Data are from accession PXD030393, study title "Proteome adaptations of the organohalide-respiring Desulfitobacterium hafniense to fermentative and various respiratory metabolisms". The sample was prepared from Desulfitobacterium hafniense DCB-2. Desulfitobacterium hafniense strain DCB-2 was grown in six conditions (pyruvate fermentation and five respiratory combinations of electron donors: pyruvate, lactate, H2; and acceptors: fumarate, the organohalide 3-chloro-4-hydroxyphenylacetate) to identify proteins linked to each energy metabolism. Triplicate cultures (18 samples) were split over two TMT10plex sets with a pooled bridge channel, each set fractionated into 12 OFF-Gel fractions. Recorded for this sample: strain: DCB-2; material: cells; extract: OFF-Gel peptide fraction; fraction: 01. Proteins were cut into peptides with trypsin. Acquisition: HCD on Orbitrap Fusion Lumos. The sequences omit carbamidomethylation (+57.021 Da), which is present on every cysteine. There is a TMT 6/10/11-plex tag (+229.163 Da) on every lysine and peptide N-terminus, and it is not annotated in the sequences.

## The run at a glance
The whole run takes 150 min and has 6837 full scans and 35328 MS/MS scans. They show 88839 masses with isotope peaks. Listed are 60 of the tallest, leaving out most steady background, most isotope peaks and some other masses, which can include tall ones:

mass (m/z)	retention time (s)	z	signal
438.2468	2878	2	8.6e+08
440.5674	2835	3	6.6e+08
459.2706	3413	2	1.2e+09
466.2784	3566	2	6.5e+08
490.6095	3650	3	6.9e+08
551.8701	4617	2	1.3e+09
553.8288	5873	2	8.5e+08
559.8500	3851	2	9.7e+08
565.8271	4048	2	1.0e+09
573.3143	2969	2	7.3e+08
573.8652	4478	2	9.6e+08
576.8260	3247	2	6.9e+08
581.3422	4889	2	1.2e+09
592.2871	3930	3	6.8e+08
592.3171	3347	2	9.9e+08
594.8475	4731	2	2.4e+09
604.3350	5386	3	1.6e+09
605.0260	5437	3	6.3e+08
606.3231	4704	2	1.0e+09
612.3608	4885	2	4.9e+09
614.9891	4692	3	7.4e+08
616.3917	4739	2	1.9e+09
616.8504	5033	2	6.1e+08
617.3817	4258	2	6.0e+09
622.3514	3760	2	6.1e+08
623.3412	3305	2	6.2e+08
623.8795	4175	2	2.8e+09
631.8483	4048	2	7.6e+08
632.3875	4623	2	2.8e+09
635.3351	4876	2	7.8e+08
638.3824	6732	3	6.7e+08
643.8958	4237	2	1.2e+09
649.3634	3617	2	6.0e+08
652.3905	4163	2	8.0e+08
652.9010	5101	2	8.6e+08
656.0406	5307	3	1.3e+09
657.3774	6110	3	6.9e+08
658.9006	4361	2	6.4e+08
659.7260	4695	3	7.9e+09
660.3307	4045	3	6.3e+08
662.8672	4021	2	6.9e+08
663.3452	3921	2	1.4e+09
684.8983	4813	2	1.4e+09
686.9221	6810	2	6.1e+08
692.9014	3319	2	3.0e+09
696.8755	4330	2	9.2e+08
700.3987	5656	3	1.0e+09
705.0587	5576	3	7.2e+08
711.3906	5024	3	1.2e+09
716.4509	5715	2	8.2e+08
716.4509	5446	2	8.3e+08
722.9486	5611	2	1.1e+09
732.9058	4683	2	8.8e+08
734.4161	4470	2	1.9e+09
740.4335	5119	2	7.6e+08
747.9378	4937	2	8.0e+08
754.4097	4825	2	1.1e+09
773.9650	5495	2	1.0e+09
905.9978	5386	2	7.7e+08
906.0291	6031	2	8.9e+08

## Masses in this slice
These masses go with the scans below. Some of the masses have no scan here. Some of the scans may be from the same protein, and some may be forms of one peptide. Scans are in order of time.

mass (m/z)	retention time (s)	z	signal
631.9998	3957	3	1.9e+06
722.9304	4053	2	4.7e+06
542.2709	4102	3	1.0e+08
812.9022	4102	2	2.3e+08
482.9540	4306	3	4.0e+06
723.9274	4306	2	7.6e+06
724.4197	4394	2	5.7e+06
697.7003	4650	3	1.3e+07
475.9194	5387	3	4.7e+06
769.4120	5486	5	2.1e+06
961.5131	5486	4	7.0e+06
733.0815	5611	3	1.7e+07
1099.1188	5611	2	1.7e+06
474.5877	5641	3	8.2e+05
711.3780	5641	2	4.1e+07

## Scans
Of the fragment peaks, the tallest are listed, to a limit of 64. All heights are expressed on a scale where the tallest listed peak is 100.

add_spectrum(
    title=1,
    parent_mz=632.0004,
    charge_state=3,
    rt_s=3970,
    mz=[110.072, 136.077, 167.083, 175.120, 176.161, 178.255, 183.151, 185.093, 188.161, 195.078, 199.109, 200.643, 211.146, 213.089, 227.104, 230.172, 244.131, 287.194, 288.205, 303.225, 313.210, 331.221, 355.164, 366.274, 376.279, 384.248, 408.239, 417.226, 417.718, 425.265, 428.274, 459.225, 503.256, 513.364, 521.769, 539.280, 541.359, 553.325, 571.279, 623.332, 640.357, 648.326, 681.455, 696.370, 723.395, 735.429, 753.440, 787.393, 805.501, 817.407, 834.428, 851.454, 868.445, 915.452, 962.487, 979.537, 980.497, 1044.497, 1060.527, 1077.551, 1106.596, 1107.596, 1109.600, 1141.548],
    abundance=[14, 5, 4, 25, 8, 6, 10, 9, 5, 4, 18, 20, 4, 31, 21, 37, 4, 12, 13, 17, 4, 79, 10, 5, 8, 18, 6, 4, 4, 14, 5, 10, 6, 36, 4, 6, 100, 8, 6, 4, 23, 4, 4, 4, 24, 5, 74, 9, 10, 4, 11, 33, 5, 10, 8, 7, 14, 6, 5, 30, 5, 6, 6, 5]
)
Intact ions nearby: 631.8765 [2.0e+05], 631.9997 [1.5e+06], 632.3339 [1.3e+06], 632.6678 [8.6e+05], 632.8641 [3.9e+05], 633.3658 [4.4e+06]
Likeliest peptide: TPIPDPEQM(ox)SQHIR
Reliability: 0.99
Annotation:
imm H: 110.072
y1: 175.120
int. PI-CO: 183.151
int. PD-CO: 185.093
int. PE-CO: 199.109
int. PI: 211.146
int. PD: 213.089
int. PE: 227.104
whole tag: 230.172
y2: 288.205
a1: 303.225
b1: 331.221
int. PEQ: 355.164
y3-NH3: 408.239
y3: 425.265
b2: 428.274
a3: 513.364
y9-CH4SO^2: 539.280
b3: 541.359
y4: 553.325
y9^2: 571.279
y5-NH3: 623.332
y5: 640.357
y6-CH4SO: 723.395
b5-H2O: 735.429
b5: 753.440
y6: 787.393
y7-CH4SO: 851.454
y7: 915.452
b7: 979.537
y8-CH4SO: 980.497
y8: 1044.497
y9-CH4SO: 1077.551
b8: 1107.596
y9: 1141.548

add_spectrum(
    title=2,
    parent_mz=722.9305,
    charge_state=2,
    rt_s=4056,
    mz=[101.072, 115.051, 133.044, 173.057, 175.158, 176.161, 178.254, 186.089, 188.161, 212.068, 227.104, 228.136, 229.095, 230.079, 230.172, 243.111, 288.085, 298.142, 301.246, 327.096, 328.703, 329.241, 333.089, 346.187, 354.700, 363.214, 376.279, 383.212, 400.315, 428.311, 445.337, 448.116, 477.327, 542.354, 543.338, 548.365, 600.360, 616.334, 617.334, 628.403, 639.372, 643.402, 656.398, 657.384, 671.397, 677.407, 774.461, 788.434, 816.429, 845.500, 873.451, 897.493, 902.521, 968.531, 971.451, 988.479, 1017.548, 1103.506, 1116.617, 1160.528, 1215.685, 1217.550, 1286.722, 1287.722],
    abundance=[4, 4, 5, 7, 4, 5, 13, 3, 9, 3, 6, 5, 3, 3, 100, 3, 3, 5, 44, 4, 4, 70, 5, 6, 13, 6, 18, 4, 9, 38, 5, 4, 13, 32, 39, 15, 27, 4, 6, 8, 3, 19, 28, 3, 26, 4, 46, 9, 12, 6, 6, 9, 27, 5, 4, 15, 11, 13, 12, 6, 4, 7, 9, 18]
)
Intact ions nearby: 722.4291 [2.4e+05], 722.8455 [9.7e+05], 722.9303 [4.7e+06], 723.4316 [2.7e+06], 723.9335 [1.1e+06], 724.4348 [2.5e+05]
Likeliest peptide: VVDGAPEATK
Reliability: 0.99
Annotation:
int. DG: 173.057
int. PE: 227.104
whole tag: 230.172
int. APE: 298.142
a1: 301.246
b1: 329.241
y1: 376.279
a2: 400.315
b2: 428.311
y2: 477.327
b3: 543.338
y3: 548.365
b4: 600.360
a5: 643.402
b5: 671.397
y4: 677.407
y5: 774.461
y6: 845.500
b7: 897.493
y7: 902.521
b8: 968.531
y8: 1017.548
y9: 1116.617

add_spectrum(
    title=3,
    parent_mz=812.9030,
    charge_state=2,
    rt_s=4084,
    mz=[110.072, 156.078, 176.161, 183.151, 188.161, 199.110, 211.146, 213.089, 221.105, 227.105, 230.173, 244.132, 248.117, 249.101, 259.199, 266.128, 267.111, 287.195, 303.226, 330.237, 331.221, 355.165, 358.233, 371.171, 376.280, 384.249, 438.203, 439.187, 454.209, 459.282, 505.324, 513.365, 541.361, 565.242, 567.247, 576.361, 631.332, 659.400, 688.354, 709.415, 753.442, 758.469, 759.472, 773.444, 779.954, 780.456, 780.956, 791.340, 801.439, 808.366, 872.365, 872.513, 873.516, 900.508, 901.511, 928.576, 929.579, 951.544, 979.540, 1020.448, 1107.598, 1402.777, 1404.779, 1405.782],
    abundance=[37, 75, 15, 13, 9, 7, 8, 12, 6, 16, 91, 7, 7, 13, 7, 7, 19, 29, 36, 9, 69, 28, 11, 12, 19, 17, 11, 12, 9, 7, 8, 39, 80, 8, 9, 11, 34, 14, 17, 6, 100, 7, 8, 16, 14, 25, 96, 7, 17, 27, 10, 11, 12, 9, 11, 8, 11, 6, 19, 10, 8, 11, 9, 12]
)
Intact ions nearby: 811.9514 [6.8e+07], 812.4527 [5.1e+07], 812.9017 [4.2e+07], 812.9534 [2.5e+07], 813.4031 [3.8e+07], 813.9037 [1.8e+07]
Against scan 1, this peptide measures about 269.19 Da lighter. Recurring here: scan 1's b1, b3, b5, b7 and b8. Moved by the same mass: scan 1's y3 to 156.078 (y1 here), y5 to 371.171 (y3 here), y9 to 872.365 (y7 here).
Likeliest peptide: TPIPDPEQM(ox)SQH
Reliability: 0.99
Annotation:
imm H: 110.072
y1: 156.078
whole tag: 230.173
y2-H2O: 266.128
y2-NH3: 267.111
a1: 303.226
b1: 331.221
int. PEQ: 355.165
y3: 371.171
int. PDPE: 439.187
y4-CH4SO: 454.209
a3: 513.365
b3: 541.361
int. PDPEQ: 567.247
b5: 753.442
y7-CH4SO: 808.366
y7: 872.365
a7: 951.544
b7: 979.540
y9-CH4SO: 1020.448
b8: 1107.598

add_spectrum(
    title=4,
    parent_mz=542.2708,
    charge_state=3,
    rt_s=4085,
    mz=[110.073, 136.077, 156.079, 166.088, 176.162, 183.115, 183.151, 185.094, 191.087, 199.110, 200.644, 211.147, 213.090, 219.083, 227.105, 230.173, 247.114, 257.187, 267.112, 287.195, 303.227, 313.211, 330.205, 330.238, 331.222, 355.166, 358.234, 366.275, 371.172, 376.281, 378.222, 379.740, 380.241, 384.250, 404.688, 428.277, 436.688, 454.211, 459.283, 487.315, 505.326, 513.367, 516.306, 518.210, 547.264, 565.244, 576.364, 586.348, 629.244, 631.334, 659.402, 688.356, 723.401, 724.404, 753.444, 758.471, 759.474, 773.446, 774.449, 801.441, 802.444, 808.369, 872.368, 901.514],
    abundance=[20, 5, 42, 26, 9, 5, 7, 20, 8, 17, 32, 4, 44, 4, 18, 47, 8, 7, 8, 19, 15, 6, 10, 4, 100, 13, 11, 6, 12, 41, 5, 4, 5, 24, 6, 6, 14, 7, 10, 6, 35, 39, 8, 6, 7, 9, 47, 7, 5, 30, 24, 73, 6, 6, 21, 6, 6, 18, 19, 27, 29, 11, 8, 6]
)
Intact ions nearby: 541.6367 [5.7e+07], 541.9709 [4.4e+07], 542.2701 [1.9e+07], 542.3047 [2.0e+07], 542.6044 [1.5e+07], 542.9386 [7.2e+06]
Same neutral mass as scan 3, in a different charge state and at about the same time. Shared peaks include scan 3's b1, b5, y1, y3 and y7.
Likeliest peptide: TPIPDPEQM(ox)SQH
Reliability: 0.99
Annotation:
imm H: 110.073
y1: 156.079
whole tag: 230.173
y2-NH3: 267.112
a1: 303.227
b1: 331.222
int. PEQ: 355.166
y3: 371.172
y7-CH4SO^2: 404.688
b2: 428.277
y7^2: 436.688
y4-CH4SO: 454.211
a3: 513.367
y4: 518.210
y5-NH3: 629.244
b5: 753.444
y7-CH4SO: 808.369
y7: 872.368

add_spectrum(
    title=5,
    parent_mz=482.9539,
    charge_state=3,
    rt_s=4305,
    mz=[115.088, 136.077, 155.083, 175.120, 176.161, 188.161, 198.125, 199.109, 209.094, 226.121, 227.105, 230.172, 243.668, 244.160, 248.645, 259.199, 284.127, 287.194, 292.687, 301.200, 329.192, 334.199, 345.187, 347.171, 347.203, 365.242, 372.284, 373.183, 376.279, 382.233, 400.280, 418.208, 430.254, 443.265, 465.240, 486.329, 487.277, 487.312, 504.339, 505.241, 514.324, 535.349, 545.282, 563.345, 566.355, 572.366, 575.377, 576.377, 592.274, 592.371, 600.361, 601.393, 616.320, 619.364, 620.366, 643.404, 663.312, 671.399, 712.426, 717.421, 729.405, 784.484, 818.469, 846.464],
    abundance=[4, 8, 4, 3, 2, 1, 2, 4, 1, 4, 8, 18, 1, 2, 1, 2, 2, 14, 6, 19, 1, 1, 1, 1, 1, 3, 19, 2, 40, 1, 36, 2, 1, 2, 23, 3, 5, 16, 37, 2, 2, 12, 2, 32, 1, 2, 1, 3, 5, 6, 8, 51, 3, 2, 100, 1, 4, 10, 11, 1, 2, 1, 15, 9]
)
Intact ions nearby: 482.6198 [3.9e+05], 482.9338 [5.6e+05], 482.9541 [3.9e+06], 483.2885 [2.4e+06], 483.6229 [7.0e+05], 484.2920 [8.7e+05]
Likeliest peptide: GLYGPEPQK
Reliability: 0.99
Annotation:
imm Y: 136.077
int. GP: 155.083
int. PQ-CO: 198.125
int. PE-CO: 199.109
int. PE-H2O: 209.094
int. PQ: 226.121
int. PE: 227.105
whole tag: 230.172
y2-NH3^2: 244.160
a1: 259.199
int. GPE: 284.127
b1: 287.194
y3-NH3^2: 292.687
y3^2: 301.200
a2: 372.284
y1: 376.279
b2: 400.280
y2-H2O: 486.329
y2-NH3: 487.312
y2: 504.339
a3: 535.349
b3: 563.345
a4: 592.371
y3: 601.393
b4: 620.366
y4-H2O: 712.426
b5: 717.421
a6: 818.469
b6: 846.464

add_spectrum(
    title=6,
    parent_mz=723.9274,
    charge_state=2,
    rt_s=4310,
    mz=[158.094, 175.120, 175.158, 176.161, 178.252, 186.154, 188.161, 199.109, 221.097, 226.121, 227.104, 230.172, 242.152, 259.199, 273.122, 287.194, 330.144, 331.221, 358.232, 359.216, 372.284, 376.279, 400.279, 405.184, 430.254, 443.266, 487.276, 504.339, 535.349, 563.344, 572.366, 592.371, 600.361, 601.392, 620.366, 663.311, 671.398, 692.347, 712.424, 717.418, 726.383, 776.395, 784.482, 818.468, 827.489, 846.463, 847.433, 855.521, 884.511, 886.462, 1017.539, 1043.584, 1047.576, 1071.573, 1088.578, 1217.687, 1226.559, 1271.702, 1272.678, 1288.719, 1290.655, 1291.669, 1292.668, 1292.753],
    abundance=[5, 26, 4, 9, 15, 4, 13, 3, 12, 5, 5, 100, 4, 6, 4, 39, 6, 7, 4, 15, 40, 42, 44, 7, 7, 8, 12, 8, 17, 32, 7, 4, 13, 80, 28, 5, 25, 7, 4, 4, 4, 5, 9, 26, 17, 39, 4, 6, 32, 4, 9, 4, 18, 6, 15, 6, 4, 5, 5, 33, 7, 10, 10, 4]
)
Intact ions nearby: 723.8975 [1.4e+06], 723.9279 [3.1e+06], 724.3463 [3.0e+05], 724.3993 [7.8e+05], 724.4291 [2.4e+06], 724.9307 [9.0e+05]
The same neutral mass as scan 5, at another charge and at about the same time. Recurring here: scan 5's b2, b3, b4, b5, b6, y1, y2 and y3.
Likeliest peptide: GLYGPEPQK
Reliability: 0.99
Annotation:
int. PE-CO: 199.109
int. PQ: 226.121
int. PE: 227.104
whole tag: 230.172
a1: 259.199
b1: 287.194
a2: 372.284
y1: 376.279
b2: 400.279
y2: 504.339
a3: 535.349
b3: 563.344
a4: 592.371
y3: 601.392
b4: 620.366
y4-H2O: 712.424
b5: 717.418
a6: 818.468
y5: 827.489
b6: 846.463
y6: 884.511
a8: 1043.584
y7: 1047.576
b8: 1071.573

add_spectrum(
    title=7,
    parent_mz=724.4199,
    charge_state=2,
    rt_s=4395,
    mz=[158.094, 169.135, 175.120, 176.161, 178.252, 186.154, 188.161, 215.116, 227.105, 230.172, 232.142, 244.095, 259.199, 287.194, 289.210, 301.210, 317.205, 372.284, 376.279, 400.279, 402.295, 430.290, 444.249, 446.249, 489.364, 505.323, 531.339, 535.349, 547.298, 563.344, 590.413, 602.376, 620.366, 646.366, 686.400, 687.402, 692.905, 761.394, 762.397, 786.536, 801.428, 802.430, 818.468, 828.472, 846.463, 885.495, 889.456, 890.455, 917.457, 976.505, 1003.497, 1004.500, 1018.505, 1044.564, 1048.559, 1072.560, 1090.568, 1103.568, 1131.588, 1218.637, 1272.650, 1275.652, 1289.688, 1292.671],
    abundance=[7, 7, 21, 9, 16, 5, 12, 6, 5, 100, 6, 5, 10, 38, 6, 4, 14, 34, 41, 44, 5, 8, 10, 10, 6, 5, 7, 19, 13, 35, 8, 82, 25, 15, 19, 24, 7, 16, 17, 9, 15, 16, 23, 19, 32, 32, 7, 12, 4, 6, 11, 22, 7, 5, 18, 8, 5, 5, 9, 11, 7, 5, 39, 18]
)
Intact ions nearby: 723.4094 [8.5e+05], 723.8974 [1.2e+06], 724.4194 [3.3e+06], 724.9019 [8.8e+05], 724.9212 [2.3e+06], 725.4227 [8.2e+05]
Compared with scan 6, the neutral mass is about 0.98 Da heavier. Recurring here: scan 6's b1, b2, b3, b4, b6 and y1. Moved by the same mass: scan 6's b8 to 1072.560, y2 to 505.323, y3 to 602.376, y5 to 828.472, y6 to 885.495.
Likeliest peptide: GLYGPEPQ(deam)K
Reliability: 0.99
Annotation:
int. PE: 227.105
whole tag: 230.172
a1: 259.199
b1: 287.194
a2: 372.284
y1: 376.279
b2: 400.279
y2: 505.323
a3: 535.349
b3: 563.344
y3: 602.376
b4: 620.366
a6: 818.468
y5: 828.472
b6: 846.463
y6: 885.495
a8: 1044.564
y7: 1048.559
b8: 1072.560

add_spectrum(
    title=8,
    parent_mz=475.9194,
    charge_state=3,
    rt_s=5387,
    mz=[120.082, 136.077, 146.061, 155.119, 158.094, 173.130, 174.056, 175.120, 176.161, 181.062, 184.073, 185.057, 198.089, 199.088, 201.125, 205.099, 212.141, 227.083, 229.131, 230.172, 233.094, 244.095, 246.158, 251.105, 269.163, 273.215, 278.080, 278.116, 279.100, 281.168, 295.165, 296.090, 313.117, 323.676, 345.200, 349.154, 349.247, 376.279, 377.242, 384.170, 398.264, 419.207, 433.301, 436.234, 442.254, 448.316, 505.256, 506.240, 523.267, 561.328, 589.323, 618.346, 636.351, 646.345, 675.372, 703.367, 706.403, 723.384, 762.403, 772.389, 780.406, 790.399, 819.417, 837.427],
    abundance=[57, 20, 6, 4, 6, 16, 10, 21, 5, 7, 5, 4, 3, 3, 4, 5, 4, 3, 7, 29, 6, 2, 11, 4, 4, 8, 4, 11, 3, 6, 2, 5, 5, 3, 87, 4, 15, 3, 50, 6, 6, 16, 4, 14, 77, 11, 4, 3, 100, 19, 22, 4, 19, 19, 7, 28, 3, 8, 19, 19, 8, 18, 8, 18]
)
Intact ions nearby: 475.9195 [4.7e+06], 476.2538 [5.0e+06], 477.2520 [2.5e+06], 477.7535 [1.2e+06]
Likeliest peptide: DPFGGSISW(kyn)AR
Reliability: 0.90
Annotation:
imm F: 120.082
y1-NH3: 158.094
int. SI-CO: 173.130
y1: 175.120
int. SI: 201.125
int. FG: 205.099
y2-NH3: 229.131
whole tag: 230.172
y2: 246.158
int. SW(kyn): 278.116
b1: 345.200
int. SW(kyn)A: 349.154
y3-NH3: 419.207
y3: 436.234
b2: 442.254
y4-H2O: 505.256
y4-NH3: 506.240
y4: 523.267
a3: 561.328
b3: 589.323
y5-H2O: 618.346
y5: 636.351
b4: 646.345
a5: 675.372
b5: 703.367
y6: 723.384
a6: 762.403
b6-H2O: 772.389
y7: 780.406
b6: 790.399
y8-H2O: 819.417
y8: 837.427

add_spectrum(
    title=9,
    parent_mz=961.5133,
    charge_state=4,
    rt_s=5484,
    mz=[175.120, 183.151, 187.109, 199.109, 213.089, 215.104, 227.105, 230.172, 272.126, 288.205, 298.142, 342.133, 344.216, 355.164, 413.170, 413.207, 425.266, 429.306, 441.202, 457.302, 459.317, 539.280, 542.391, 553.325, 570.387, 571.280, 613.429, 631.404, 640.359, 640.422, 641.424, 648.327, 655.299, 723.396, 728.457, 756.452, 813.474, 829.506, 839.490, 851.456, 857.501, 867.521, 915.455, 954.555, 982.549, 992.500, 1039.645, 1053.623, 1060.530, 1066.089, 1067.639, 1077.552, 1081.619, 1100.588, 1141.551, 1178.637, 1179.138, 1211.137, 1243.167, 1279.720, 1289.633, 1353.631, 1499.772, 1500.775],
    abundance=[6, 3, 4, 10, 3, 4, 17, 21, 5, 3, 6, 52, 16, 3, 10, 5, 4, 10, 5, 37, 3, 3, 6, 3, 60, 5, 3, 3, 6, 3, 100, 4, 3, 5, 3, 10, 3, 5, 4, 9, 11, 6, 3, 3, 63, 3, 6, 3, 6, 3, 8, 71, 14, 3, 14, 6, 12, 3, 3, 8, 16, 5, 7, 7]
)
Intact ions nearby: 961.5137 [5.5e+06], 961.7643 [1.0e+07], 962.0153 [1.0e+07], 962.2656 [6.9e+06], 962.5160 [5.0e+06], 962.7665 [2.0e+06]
Compared with scan 1, the neutral mass is about 1949.04 Da heavier. The peaks in common include that scan's y1, y2, y3, y4, y5, y7, y9 and y9^2.
Likeliest peptide: NLIAPEDVVDGAPEATKTPIPDPEQM(ox)SQHIR
Reliability: 0.99
Annotation:
y1: 175.120
int. DV-CO: 187.109
int. TP: 199.109
int. PD: 213.089
int. DV: 215.104
int. PE: 227.105
whole tag: 230.172
int. VDG: 272.126
y2: 288.205
int. APE: 298.142
int. PED: 342.133
b1: 344.216
int. PEQ: 355.164
int. APED: 413.170
y3: 425.266
a2: 429.306
int. PEDV: 441.202
b2: 457.302
int. TK: 459.317
y9-CH4SO^2: 539.280
a3: 542.391
y4: 553.325
b3: 570.387
y9^2: 571.280
a4: 613.429
int. ATKT: 631.404
y5: 640.359
b4: 641.424
int. PEDVVD: 655.299
y6-CH4SO: 723.396
int. PEATK: 756.452
y7-CH4SO: 851.456
int. PEATKT: 857.501
b6: 867.521
y7: 915.455
a7: 954.555
b7: 982.549
a8: 1053.623
y9-CH4SO: 1077.552
b8: 1081.619
y9: 1141.551
y11-CH4SO: 1289.633
y11: 1353.631
y13-CH4SO: 1499.772
y13-CH4SO 13C: 1500.775

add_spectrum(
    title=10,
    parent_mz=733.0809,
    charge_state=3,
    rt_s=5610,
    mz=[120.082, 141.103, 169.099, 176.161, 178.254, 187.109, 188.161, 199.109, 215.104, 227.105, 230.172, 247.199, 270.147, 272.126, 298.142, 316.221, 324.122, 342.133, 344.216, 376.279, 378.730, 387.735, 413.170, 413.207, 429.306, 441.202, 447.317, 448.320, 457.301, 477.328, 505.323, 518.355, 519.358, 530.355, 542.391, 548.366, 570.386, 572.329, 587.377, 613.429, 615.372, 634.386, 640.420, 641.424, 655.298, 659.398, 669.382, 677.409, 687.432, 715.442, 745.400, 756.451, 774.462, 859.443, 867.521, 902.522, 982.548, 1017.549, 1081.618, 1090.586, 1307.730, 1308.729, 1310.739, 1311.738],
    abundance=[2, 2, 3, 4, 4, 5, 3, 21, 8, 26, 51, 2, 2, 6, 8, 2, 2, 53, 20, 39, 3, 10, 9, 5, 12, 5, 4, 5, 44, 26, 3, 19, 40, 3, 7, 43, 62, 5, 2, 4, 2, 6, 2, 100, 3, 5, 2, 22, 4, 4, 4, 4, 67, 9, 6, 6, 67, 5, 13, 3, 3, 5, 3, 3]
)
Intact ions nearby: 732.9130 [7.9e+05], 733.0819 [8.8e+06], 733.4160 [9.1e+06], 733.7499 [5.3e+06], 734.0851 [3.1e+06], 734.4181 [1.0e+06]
Against scan 2, this peptide measures about 752.37 Da heavier. The peaks in common include scan 2's y1, y2, y3, y4, y5, y7 and y8. Moved by the same mass: scan 2's b1 to 1081.618 (b8 here).
Likeliest peptide: NLIAPEDVVDGAPEATK
Reliability: 0.99
Annotation:
int. AP-CO: 141.103
int. AP: 169.099
int. DV-CO: 187.109
int. PE-CO: 199.109
int. DV: 215.104
int. PE: 227.105
whole tag: 230.172
int. VDG: 272.126
int. APE: 298.142
a1: 316.221
int. PED-H2O: 324.122
int. PED: 342.133
b1: 344.216
y1: 376.279
y5-H2O^2: 378.730
y5^2: 387.735
int. APED: 413.170
a2: 429.306
int. PEDV: 441.202
b2: 457.301
y2: 477.328
y3-H2O: 530.355
a3: 542.391
y3: 548.366
b3: 570.386
a4: 613.429
b4: 641.424
int. PEDVVD: 655.298
y4-H2O: 659.398
y4: 677.409
y5-H2O: 756.451
y5: 774.462
b6: 867.521
y7: 902.522
b7: 982.548
y8: 1017.549
b8: 1081.618

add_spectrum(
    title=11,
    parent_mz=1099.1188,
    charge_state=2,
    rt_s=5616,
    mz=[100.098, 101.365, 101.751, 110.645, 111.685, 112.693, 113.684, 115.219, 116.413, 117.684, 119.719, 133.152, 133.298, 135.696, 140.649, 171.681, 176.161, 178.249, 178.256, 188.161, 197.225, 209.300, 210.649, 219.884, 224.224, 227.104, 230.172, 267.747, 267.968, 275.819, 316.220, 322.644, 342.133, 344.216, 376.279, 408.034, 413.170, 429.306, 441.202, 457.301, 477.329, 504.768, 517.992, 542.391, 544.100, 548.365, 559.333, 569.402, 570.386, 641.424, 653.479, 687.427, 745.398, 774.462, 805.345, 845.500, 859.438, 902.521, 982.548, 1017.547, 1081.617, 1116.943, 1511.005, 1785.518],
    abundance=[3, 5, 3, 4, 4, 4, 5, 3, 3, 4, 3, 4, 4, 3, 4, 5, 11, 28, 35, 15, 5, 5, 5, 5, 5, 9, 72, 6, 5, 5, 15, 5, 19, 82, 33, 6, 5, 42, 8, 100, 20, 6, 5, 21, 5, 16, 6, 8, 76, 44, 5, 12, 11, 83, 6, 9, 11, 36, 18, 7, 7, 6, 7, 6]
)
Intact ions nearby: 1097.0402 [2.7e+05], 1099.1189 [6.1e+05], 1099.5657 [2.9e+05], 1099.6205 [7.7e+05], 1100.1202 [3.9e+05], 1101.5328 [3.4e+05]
The same neutral mass as scan 10, in a different charge state and at about the same time. Shared peaks include that scan's b7, b8, y1, y2, y3, y5, y7 and y8.
Likeliest peptide: NLIAPEDVVDGAPEATK
Reliability: 0.99
Annotation:
int. PE: 227.104
whole tag: 230.172
a1: 316.220
int. PED: 342.133
b1: 344.216
y1: 376.279
int. APED: 413.170
a2: 429.306
int. PEDV: 441.202
b2: 457.301
y2: 477.329
a3: 542.391
y3: 548.365
b3: 570.386
b4: 641.424
y5: 774.462
y6: 845.500
y7: 902.521
b7: 982.548
y8: 1017.547
b8: 1081.617

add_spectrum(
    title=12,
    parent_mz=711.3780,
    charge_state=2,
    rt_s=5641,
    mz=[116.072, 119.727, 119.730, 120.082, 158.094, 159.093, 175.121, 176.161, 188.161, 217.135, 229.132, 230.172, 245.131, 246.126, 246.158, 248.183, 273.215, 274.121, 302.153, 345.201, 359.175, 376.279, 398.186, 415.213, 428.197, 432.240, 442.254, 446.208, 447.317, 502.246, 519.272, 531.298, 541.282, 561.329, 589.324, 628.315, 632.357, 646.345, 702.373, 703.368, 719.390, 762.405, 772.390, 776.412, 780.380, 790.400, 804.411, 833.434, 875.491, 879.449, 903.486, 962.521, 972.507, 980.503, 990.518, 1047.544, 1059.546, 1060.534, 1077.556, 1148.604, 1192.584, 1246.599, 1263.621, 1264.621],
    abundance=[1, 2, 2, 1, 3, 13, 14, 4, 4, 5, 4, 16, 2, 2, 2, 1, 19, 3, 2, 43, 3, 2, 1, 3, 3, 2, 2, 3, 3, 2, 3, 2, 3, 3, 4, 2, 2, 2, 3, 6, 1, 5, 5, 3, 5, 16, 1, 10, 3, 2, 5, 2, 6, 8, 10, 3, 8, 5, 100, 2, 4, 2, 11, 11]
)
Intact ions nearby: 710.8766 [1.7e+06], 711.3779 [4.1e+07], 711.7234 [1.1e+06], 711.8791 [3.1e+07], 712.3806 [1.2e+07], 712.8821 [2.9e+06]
Compared with scan 8, the neutral mass is about 3.99 Da lighter. Recurring here: that scan's b1, b2, b3, b4, b5, b6, y1 and y2. Shifted by that mass: that scan's y3 to 432.240, y4 to 519.272, y5 to 632.357, y6 to 719.390, y7 to 776.412.
Likeliest peptide: DPFGGSISWAR
Reliability: 0.99
Annotation:
imm F: 120.082
y1-NH3: 158.094
imm W: 159.093
y1: 175.121
int. PF-CO: 217.135
y2-NH3: 229.132
whole tag: 230.172
int. PF: 245.131
int. SW-CO: 246.126
y2: 246.158
int. SW: 274.121
int. PFG: 302.153
b1: 345.201
int. PFGG: 359.175
y3-NH3: 415.213
y3: 432.240
b2: 442.254
int. PFGGS: 446.208
y4-NH3: 502.246
y4: 519.272
a3: 561.329
b3: 589.324
y5: 632.357
b4: 646.345
p-H2O^2: 702.373
b5: 703.368
y6: 719.390
a6: 762.405
b6-H2O: 772.390
y7: 776.412
b6: 790.400
y8: 833.434
a7: 875.491
b7: 903.486
a8: 962.521
b8-H2O: 972.507
y9: 980.503
b8: 990.518
y10-H2O: 1059.546
y10-NH3: 1060.534
y10: 1077.556

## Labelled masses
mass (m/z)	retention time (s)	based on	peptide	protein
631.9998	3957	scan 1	TPIPDPEQM(ox)SQHIR	cprA
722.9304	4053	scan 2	VVDGAPEATK	cprA
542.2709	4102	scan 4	TPIPDPEQM(ox)SQH	cprA
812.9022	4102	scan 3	TPIPDPEQM(ox)SQH	cprA
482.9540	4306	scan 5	GLYGPEPQK	cprA
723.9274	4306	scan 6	GLYGPEPQK	cprA
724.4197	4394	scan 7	GLYGPEPQ(deam)K	cprA
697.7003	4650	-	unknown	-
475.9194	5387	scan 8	DPFGGSISW(kyn)AR	cprA
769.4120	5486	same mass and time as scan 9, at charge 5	NLIAPEDVVDGAPEATKTPIPDPEQM(ox)SQHIR	cprA
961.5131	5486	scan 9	NLIAPEDVVDGAPEATKTPIPDPEQM(ox)SQHIR	cprA
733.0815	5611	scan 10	NLIAPEDVVDGAPEATK	cprA
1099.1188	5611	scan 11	NLIAPEDVVDGAPEATK	cprA
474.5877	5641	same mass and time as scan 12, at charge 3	DPFGGSISWAR	cprA
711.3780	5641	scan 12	DPFGGSISWAR	cprA

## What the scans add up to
- Scans 1, 2, 3, 4, 5, 6, 7, 8, 9, 10, 11 and 12: 7 peptides of 3-chloro-4-hydroxyphenylacetate reductive dehalogenase (cprA, P81594). These scans cover residues 105-113 and 122-163 of its 445 residues.